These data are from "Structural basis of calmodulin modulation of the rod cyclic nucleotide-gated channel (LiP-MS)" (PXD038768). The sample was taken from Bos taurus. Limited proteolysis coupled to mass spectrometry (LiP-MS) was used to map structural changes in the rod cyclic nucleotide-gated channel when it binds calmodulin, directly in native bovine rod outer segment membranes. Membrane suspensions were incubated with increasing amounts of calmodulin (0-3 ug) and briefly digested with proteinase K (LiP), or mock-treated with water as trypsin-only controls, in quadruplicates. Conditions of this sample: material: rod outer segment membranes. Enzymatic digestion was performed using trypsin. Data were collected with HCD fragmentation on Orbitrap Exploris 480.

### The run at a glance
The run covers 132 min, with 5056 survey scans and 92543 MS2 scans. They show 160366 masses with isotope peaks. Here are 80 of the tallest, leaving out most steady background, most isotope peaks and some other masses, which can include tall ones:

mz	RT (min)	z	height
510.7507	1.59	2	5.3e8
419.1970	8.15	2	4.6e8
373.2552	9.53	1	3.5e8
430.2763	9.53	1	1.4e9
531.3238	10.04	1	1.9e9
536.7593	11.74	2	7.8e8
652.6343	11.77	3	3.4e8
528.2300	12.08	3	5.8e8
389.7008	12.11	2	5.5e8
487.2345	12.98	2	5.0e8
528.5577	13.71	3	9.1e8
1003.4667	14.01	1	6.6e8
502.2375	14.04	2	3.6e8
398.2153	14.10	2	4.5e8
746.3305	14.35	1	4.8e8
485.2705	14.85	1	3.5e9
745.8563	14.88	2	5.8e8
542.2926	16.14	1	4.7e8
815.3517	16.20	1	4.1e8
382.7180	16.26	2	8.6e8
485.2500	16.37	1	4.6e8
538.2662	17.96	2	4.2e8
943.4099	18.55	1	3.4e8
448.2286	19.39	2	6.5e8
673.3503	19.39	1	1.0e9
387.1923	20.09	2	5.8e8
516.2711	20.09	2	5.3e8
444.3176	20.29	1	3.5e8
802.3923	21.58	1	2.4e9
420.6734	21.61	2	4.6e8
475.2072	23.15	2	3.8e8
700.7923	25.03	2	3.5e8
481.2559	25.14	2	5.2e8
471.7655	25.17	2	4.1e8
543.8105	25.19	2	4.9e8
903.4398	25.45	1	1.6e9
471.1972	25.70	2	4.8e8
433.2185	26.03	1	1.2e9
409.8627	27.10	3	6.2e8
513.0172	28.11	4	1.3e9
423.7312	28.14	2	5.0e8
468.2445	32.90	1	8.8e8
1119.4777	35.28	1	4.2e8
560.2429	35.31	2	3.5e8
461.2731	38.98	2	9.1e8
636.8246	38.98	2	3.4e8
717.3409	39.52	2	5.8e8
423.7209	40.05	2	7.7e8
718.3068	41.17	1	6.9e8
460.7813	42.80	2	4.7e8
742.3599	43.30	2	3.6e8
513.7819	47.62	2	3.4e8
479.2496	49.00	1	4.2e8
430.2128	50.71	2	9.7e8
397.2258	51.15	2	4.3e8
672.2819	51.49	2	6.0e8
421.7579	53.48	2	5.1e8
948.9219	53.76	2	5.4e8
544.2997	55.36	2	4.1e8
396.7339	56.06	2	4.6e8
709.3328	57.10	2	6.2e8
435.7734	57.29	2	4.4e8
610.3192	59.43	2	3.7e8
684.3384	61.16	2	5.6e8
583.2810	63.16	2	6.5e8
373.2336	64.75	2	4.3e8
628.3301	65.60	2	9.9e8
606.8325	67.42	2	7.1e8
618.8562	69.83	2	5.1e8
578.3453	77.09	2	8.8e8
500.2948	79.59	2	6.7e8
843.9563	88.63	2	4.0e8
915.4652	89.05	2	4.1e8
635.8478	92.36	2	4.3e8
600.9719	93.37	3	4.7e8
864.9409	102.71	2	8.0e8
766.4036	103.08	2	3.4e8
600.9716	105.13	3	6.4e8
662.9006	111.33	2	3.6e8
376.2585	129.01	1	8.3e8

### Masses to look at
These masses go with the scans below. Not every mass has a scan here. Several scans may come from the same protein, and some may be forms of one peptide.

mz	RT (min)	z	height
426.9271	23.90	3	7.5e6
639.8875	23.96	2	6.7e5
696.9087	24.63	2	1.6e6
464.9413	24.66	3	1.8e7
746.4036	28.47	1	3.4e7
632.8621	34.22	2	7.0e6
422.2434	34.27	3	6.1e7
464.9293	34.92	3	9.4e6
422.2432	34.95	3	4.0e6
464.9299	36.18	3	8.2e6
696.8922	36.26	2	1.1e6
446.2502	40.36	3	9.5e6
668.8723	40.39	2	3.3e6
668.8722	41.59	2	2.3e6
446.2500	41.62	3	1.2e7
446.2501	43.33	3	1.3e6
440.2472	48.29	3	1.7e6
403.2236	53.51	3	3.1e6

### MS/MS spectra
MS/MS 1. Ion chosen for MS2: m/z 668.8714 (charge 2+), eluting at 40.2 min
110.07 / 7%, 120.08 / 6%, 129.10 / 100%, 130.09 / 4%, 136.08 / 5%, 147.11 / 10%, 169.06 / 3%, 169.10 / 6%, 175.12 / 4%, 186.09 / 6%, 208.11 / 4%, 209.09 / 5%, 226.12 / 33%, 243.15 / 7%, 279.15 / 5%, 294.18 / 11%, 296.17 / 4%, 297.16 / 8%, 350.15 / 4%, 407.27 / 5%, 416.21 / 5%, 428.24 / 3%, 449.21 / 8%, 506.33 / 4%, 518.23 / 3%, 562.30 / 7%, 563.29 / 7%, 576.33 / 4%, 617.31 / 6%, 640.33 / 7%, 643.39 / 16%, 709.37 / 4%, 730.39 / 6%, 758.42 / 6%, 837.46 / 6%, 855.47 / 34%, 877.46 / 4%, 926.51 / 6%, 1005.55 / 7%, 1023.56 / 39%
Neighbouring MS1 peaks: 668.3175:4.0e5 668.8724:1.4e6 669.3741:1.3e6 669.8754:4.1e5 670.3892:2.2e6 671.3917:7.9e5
Rank 1: ANKPAPN(+0.98)HVIFK
How sure: 0.99
What each peak is: 129.10 y1-H2O; 1023.56 y9; 855.47 y7; 643.39 y5; 294.18 y2; 147.11 y1; 449.21 internal PN(+0.98)HV; 297.16 b3-NH3; 243.15 internal NK; 110.07 H immonium; 562.30 b6-NH3; 758.42 y6; 169.10 internal PA; 617.31 internal PAPN(+0.98)HV; 186.09 b2; 926.51 y8; 120.08 F immonium; 416.21 b8^2; 407.27 y3; 130.09 y1-NH3; 506.33 y4; 709.37 internal PN(+0.98)HVIF; 576.33 y10^2; 296.17 b3-H2O; 350.15 internal PN(+0.98)H; 428.24 y7^2; 518.23 internal PAPN(+0.98)H; 169.06 b2-NH3

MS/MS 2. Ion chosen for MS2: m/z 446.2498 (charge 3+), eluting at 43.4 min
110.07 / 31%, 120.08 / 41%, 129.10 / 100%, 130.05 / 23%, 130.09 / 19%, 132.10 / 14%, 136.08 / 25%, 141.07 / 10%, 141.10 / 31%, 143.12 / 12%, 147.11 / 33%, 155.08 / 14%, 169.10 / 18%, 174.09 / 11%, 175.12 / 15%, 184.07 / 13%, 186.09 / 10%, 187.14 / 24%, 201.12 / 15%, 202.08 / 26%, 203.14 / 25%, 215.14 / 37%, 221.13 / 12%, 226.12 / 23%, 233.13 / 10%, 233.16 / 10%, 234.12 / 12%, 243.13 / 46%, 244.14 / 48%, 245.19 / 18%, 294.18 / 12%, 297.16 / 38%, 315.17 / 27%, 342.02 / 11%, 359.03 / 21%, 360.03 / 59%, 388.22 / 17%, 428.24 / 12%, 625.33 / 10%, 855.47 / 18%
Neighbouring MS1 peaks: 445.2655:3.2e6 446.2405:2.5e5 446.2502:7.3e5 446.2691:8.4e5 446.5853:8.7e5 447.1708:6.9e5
Same neutral mass as scan 1, in a different charge state, but 3 min later. Shared peaks include that scan's b2, y1, y2, y7 and y7^2.
Rank 1: ANKPAPN(+0.98)HVIFK
How sure: 0.65
What each peak is: 129.10 y1-H2O; 120.08 F immonium; 297.16 b3-NH3; 147.11 y1; 110.07 H immonium; 130.09 y1-NH3; 855.47 y7; 294.18 y2; 428.24 y7^2; 186.09 b2

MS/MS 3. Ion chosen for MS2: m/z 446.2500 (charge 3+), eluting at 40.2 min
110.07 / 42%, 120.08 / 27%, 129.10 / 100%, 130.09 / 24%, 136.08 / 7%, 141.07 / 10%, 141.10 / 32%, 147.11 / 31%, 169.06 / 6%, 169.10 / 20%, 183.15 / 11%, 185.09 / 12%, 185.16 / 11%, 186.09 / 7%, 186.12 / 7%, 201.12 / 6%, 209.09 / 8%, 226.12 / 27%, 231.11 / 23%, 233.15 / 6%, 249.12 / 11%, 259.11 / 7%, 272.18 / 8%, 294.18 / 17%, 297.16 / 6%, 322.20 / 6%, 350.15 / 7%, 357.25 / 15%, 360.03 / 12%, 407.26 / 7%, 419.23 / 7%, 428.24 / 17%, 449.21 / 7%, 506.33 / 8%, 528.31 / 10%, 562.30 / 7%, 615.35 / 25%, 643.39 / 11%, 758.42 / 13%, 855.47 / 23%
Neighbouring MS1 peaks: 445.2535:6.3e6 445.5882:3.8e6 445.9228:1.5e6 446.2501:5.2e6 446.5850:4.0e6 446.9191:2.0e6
Same neutral mass as scan 1, at another charge and at about the same time. Shared peaks include that scan's y1, y2, y3, y4, y5, y6, y7 and y7^2.
Rank 1: ANKPAPN(+0.98)HVIFK
How sure: 0.99
What each peak is: 129.10 y1-H2O; 110.07 H immonium; 147.11 y1; 120.08 F immonium; 130.09 y1-NH3; 855.47 y7; 294.18 y2; 428.24 y7^2; 758.42 y6; 643.39 y5; 506.33 y4; 350.15 internal PN(+0.98)H; 407.26 y3; 449.21 internal PN(+0.98)HV; 186.09 b2; 562.30 b6-NH3; 322.20 y5^2; 169.06 b2-NH3; 297.16 b3-NH3

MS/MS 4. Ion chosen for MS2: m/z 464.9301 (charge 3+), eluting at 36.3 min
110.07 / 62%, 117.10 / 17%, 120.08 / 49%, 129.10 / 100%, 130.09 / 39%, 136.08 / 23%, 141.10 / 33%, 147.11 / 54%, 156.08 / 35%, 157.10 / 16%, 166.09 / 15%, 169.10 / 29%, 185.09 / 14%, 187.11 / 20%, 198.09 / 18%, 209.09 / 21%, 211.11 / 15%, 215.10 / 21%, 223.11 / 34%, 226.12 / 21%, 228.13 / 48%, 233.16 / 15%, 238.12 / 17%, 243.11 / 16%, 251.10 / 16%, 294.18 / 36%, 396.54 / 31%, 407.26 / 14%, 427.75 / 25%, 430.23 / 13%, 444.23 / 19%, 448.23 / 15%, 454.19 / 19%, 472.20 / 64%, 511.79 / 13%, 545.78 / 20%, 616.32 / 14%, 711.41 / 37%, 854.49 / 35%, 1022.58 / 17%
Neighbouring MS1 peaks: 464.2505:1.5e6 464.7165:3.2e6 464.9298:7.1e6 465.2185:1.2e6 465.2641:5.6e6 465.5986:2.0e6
Against scan 1, the neutral mass is about 56.04 Da heavier. Shared peaks include that scan's y1, y2 and y3. Shifted by that mass, divided by the ion's charge: that scan's b8^2 to 444.23.
Rank 1: (+57.02)-ANKPAPNHVIFK
How sure: 0.70
What each peak is: 129.10 y1-H2O; 110.07 H immonium; 147.11 y1; 120.08 F immonium; 130.09 y1-NH3; 294.18 y2; 854.49 y7; 427.75 y7^2; 226.12 b4-NH3^2; 444.23 b8^2; 1022.58 y9; 243.11 b2; 448.23 internal PNHV; 407.26 y3; 616.32 internal PAPNHV; 511.79 y9^2

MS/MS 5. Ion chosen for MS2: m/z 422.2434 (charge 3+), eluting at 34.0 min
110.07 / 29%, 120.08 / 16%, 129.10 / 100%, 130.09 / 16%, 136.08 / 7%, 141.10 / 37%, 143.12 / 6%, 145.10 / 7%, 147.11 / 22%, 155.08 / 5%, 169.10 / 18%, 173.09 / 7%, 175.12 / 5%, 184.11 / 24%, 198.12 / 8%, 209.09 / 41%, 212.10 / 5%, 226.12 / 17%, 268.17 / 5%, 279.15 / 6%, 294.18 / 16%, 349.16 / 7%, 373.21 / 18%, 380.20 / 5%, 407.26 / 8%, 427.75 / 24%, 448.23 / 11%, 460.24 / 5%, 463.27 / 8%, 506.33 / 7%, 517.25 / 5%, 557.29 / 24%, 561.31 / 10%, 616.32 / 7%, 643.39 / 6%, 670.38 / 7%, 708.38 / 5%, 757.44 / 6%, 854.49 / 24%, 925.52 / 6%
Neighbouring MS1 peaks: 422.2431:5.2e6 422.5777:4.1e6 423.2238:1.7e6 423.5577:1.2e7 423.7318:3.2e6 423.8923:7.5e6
Relative to scan 3, this peptide measures about 72.02 Da lighter. The peaks in common include that scan's y1, y2, y3, y4 and y5.
Rank 1: NKPAPNHVIFK
How sure: 0.99
What each peak is: 129.10 y1-H2O; 110.07 H immonium; 854.49 y7; 427.75 y7^2; 147.11 y1; 226.12 b2-NH3; 130.09 y1-NH3; 120.08 F immonium; 294.18 y2; 448.23 internal PNHV; 561.31 internal PNHVI; 463.27 y8^2; 407.26 y3; 349.16 internal PNH; 616.32 internal PAPNHV; 506.33 y4; 643.39 y5; 925.52 y8; 757.44 y6; 380.20 b7^2; 517.25 internal PAPNH; 708.38 internal PNHVIF

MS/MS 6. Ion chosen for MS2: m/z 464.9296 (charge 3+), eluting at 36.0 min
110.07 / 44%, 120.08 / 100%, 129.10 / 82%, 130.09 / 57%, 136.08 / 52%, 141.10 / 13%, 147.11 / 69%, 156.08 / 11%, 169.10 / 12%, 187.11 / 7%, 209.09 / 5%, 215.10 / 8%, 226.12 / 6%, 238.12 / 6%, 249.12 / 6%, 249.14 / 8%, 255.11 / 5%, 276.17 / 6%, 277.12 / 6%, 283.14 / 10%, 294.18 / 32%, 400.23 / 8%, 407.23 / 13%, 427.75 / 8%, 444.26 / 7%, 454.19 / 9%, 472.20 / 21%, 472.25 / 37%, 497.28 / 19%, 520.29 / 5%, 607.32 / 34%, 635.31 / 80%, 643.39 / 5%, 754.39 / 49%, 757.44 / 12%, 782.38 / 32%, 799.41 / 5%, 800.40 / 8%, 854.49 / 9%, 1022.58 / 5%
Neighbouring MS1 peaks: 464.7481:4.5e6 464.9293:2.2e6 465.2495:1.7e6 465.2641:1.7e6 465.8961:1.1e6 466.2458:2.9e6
Relative to scan 1, the neutral mass is about 56.04 Da heavier. Shared peaks include that scan's y1, y2 and y5.
Rank 1: (+57.02)-ANKPAPNHVIFK
How sure: 0.55
Could also be: ANK(+57.02)PAPNHVIFK 0.15
Same sequence; the site is what is uncertain.
What each peak is (top candidate): 120.08 F immonium; 129.10 y1-H2O; 147.11 y1; 130.09 y1-NH3; 110.07 H immonium; 294.18 y2; 497.28 internal HVIF; 757.44 y6; 854.49 y7; 427.75 y7^2; 226.12 b4-NH3^2; 276.17 y2-H2O; 643.39 y5; 1022.58 y9

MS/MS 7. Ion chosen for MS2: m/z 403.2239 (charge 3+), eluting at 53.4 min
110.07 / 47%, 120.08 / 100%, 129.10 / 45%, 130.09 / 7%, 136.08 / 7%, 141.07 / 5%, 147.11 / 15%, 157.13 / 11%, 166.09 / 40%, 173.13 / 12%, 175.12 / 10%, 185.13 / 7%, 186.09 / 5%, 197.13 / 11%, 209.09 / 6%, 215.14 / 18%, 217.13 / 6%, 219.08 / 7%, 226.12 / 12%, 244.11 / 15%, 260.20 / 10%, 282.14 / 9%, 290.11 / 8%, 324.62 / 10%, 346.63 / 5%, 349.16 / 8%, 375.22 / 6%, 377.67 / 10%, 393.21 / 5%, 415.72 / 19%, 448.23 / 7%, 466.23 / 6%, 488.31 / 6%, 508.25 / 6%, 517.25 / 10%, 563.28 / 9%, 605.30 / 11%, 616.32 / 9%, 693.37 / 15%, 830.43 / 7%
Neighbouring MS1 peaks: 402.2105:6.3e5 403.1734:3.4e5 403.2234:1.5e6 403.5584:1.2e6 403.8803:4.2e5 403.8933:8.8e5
Rank 1: ANKPAPNHVIF
How sure: 0.50
What each peak is: 120.08 F immonium; 110.07 H immonium; 166.09 y1; 415.72 b8^2; 693.37 b7; 517.25 internal PAPNH; 616.32 internal PAPNHV; 349.16 internal PNH; 830.43 b8; 448.23 internal PNHV; 186.09 b2

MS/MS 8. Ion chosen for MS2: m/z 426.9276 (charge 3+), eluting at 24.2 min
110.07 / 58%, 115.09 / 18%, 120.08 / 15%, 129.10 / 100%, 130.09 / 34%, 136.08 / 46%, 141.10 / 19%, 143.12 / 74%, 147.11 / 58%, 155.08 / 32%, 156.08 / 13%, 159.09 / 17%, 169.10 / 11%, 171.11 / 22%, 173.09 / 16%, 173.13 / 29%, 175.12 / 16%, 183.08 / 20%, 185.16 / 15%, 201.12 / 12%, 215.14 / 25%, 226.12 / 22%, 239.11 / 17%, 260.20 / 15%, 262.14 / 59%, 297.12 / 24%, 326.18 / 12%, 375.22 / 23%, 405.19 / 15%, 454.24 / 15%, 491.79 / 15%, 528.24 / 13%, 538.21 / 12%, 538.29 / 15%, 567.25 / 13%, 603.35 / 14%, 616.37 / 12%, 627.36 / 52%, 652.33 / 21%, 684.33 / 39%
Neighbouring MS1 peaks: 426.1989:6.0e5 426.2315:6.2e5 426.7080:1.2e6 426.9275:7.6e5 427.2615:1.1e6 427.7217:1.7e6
Rank 1: KPAPNHVIFKK
How sure: 0.55
What each peak is: 129.10 y1-H2O; 147.11 y1; 110.07 H immonium; 130.09 y1-NH3; 491.79 y8^2; 120.08 F immonium

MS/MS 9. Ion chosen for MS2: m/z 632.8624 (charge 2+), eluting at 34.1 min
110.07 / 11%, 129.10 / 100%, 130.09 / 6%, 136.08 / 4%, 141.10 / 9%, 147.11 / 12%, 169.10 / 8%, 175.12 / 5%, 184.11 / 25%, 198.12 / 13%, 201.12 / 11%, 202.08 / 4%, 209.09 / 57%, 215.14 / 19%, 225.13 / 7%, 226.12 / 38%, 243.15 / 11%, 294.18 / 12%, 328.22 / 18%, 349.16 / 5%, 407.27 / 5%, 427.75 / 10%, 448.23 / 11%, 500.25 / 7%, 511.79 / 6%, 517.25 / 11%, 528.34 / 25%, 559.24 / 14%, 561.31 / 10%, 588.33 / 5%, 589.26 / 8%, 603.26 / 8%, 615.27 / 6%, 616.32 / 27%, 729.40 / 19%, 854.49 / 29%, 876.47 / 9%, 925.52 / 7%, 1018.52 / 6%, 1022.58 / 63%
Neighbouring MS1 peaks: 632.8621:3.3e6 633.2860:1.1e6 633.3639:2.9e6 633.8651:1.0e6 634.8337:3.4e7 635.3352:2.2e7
Same neutral mass as scan 5, at another charge and at about the same time. Shared peaks include that scan's y1, y2, y3, y7, y7^2 and y8.
Rank 1: NKPAPNHVIFK
How sure: 0.99
What each peak is: 129.10 y1-H2O; 1022.58 y9; 226.12 b2-NH3; 854.49 y7; 616.32 internal PAPNHV; 147.11 y1; 294.18 y2; 517.25 internal PAPNH; 243.15 b2; 448.23 internal PNHV; 110.07 H immonium; 561.31 internal PNHVI; 427.75 y7^2; 225.13 b2-H2O; 925.52 y8; 130.09 y1-NH3; 511.79 y9^2; 349.16 internal PNH; 407.27 y3

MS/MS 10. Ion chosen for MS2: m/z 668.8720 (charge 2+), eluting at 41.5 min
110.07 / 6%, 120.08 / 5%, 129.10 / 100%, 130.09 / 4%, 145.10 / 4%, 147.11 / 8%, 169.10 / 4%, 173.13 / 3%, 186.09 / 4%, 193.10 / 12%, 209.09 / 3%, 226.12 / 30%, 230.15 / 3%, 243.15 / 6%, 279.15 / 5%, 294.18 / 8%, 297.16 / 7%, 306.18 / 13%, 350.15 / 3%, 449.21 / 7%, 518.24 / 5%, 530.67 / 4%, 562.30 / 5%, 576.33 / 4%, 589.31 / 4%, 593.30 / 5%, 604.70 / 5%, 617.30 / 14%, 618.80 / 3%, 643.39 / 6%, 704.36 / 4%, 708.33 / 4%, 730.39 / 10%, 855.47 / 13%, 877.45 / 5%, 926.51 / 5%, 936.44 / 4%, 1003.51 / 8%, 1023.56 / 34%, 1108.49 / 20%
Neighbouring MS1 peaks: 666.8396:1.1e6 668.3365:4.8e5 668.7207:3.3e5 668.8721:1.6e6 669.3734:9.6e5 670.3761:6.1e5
The same precursor as scan 1. The peaks in common include scan 1's b2, y1, y2, y5, y7, y8, y9 and y10^2.
Rank 1: ANKPAPN(+0.98)HVIFK
How sure: 0.98
What each peak is: 129.10 y1-H2O; 1023.56 y9; 617.30 internal PAPN(+0.98)HV; 855.47 y7; 147.11 y1; 294.18 y2; 297.16 b3-NH3; 449.21 internal PN(+0.98)HV; 110.07 H immonium; 643.39 y5; 562.30 b6-NH3; 518.24 internal PAPN(+0.98)H; 120.08 F immonium; 926.51 y8; 186.09 b2; 130.09 y1-NH3; 576.33 y10^2; 350.15 internal PN(+0.98)H

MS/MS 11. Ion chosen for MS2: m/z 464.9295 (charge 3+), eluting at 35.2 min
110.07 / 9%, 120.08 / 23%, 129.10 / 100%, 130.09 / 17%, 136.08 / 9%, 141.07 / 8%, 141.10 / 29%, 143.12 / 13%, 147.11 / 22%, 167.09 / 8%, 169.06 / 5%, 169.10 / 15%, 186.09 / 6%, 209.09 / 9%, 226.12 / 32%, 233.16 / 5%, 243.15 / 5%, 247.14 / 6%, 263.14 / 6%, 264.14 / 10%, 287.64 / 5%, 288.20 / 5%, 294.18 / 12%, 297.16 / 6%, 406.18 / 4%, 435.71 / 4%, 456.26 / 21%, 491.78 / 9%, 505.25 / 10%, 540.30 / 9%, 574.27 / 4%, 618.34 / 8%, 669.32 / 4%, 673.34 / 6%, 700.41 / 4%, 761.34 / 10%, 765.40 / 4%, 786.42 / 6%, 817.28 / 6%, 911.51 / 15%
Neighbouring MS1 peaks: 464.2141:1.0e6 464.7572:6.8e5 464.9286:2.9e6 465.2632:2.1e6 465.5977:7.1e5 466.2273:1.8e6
Compared with scan 10, the neutral mass is about 56.04 Da heavier. Shared peaks include scan 10's b2, y1 and y2. Moved by the same mass: that scan's y7 to 911.51.
Rank 1: ANKPAPNH(+57.02)VIFK
How sure: 0.70
What each peak is: 129.10 y1-H2O; 120.08 F immonium; 147.11 y1; 456.26 y7^2; 130.09 y1-NH3; 911.51 y7; 294.18 y2; 505.25 internal PNH(+57.02)V; 110.07 H immonium; 540.30 y9^2; 491.78 y8^2; 618.34 internal PNH(+57.02)VI; 673.34 internal PAPNH(+57.02)V; 297.16 b3-NH3; 186.09 b2; 169.06 b2-NH3; 435.71 b8-NH3^2; 406.18 internal PNH(+57.02); 574.27 internal PAPNH(+57.02); 700.41 y5; 765.40 internal PNH(+57.02)VIF

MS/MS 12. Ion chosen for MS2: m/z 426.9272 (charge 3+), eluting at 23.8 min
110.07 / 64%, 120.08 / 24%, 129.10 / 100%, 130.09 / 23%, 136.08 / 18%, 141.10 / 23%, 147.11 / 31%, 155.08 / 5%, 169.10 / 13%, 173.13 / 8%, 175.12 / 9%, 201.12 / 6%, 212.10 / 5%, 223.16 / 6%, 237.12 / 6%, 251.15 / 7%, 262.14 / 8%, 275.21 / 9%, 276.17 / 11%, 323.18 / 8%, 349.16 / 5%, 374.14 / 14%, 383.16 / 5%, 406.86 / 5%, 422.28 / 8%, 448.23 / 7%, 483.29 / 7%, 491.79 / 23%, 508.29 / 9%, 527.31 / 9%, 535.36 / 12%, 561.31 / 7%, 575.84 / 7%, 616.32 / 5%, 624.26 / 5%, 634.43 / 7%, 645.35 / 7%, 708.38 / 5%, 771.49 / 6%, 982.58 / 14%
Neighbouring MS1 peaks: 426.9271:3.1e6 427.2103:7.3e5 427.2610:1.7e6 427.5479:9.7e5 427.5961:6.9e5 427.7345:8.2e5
Rank 1: KPAPNHVIFKK
How sure: 0.99
What each peak is: 129.10 y1-H2O; 110.07 H immonium; 147.11 y1; 120.08 F immonium; 141.10 internal PA-CO; 491.79 y8^2; 130.09 y1-NH3; 982.58 y8; 169.10 internal PA; 535.36 y4; 276.17 internal FK; 508.29 b5; 275.21 y2; 527.31 y9^2; 422.28 y3; 323.18 b6^2; 561.31 internal PNHVI; 575.84 y10^2; 483.29 y8-NH3^2; 645.35 b6; 634.43 y5; 448.23 internal PNHV; 771.49 y6; 212.10 internal PN; 616.32 internal PAPNHV; 708.38 internal PNHVIF; 349.16 internal PNH

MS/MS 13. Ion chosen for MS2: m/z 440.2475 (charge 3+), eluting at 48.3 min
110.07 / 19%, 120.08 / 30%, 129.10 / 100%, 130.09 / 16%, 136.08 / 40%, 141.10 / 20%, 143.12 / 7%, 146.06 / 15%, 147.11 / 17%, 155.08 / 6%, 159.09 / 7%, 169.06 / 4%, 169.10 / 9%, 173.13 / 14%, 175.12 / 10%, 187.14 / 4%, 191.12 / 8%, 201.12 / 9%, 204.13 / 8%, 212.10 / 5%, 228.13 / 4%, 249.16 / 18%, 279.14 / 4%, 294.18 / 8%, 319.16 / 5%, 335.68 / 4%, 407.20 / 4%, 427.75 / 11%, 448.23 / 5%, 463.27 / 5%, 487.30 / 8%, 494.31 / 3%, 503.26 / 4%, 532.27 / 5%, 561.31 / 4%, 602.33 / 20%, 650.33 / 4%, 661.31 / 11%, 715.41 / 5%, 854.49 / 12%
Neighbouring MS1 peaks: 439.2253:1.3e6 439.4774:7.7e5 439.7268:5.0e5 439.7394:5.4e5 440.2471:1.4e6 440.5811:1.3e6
Compared with scan 1, the neutral mass is about 18.01 Da lighter. Recurring here: scan 1's y1 and y2. Moved by the same mass, divided by the ion's charge: that scan's b8^2 to 407.20.
Rank 1: AN(-17.03)KPAPNHVIFK
How sure: 0.75
What each peak is: 129.10 y1-H2O; 120.08 F immonium; 110.07 H immonium; 147.11 y1; 130.09 y1-NH3; 854.49 y7; 427.75 y7^2; 204.13 y3^2; 294.18 y2; 448.23 b9-NH3^2; 463.27 y8^2; 407.20 b8^2; 561.31 internal PNHVI; 169.06 b2; 279.14 b3-H2O

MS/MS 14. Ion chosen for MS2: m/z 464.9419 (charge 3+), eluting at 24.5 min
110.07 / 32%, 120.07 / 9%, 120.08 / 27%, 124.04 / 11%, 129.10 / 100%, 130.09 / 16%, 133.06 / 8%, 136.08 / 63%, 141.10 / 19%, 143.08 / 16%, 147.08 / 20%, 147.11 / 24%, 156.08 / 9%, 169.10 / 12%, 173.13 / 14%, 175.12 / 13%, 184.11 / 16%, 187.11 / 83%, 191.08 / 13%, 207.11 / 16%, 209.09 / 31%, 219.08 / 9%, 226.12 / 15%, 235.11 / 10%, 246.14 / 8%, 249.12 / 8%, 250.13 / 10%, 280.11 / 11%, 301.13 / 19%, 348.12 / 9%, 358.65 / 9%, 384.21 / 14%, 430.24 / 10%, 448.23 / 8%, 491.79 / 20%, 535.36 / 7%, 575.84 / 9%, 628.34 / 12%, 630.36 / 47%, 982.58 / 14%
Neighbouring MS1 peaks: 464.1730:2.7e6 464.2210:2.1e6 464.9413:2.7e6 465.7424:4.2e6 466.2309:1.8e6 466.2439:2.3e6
Relative to scan 12, the neutral mass is about 114.04 Da heavier. Shared peaks include scan 12's y1, y4, y8, y8^2 and y10^2.
Rank 1: NKPAPNHVIFKK
How sure: 0.90
What each peak is: 129.10 y1-H2O; 110.07 H immonium; 120.08 F immonium; 147.11 y1; 491.79 y8^2; 130.09 y1-NH3; 226.12 b2-NH3; 982.58 y8; 575.84 y10^2; 448.23 internal PNHV; 535.36 y4

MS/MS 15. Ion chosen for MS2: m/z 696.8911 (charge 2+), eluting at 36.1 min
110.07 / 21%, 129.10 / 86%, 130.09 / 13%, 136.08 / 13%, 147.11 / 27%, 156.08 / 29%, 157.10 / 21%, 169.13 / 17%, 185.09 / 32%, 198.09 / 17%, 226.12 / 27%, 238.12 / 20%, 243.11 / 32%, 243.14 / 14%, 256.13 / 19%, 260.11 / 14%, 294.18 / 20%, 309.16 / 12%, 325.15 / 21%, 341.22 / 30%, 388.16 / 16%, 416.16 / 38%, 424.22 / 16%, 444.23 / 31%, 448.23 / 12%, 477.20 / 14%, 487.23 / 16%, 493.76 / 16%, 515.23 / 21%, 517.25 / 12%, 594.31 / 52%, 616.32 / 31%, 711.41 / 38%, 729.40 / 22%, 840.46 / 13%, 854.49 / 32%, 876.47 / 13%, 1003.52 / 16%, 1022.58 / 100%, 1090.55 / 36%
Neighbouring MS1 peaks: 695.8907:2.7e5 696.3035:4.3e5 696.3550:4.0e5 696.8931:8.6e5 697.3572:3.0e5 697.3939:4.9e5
Rank 1: (+57.02)-ANKPAPNHVIFK
How sure: 0.50
What each peak is: 1022.58 y9; 129.10 y1-H2O; 243.11 b2; 854.49 y7; 444.23 b8^2; 616.32 internal PAPNHV; 147.11 y1; 110.07 H immonium; 294.18 y2; 493.76 b9^2; 130.09 y1-NH3; 448.23 internal PNHV; 517.25 internal PAPNH

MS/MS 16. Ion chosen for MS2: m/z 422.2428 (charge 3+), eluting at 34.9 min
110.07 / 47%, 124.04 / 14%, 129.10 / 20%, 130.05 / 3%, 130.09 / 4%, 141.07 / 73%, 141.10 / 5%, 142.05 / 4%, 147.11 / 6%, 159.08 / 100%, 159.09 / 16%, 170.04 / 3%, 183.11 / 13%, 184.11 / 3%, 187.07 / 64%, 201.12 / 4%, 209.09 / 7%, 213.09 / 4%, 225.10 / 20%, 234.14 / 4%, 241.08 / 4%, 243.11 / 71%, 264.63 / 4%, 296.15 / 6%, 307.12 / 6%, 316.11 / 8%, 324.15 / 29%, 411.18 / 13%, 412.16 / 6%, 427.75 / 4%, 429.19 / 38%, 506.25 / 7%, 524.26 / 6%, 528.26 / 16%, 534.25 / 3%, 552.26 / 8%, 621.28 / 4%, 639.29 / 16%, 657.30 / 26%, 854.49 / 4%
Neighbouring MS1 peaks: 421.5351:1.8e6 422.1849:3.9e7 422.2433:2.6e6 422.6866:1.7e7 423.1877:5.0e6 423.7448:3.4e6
Rank 1: no confident match

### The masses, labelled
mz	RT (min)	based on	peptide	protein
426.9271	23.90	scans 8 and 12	KPAPNHVIFKK	SAG
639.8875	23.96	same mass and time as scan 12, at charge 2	KPAPNHVIFKK	SAG
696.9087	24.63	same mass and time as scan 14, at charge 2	NKPAPNHVIFKK	SAG
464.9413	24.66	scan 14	NKPAPNHVIFKK	SAG
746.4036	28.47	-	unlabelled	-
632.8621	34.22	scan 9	NKPAPNHVIFK	SAG
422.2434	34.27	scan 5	NKPAPNHVIFK	SAG
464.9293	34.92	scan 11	ANKPAPNH(+57.02)VIFK (uncertain)	SAG, if the peptide is right
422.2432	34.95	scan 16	unlabelled	-
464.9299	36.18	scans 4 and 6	(+57.02)-ANKPAPNHVIFK (uncertain)	SAG, if the peptide is right
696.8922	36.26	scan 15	(+57.02)-ANKPAPNHVIFK (only a guess)	SAG, if the peptide is right
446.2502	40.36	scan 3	ANKPAPN(+0.98)HVIFK	SAG
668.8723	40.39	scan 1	ANKPAPN(+0.98)HVIFK	SAG
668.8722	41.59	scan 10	ANKPAPN(+0.98)HVIFK	SAG
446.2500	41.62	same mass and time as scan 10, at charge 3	ANKPAPN(+0.98)HVIFK	SAG
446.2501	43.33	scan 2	ANKPAPN(+0.98)HVIFK (uncertain)	SAG, if the peptide is right
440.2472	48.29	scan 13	AN(-17.03)KPAPNHVIFK (uncertain)	SAG, if the peptide is right
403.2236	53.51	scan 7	ANKPAPNHVIF (uncertain)	SAG, if the peptide is right

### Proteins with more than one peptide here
- Scans 1, 3, 5, 9, 10, 12 and 14: 4 peptides of S-arrestin (SAG, P08168). These scans cover residues 3-15 of its 404 residues. Scans 2, 4, 6, 7, 8, 11, 13 and 15 may belong here too.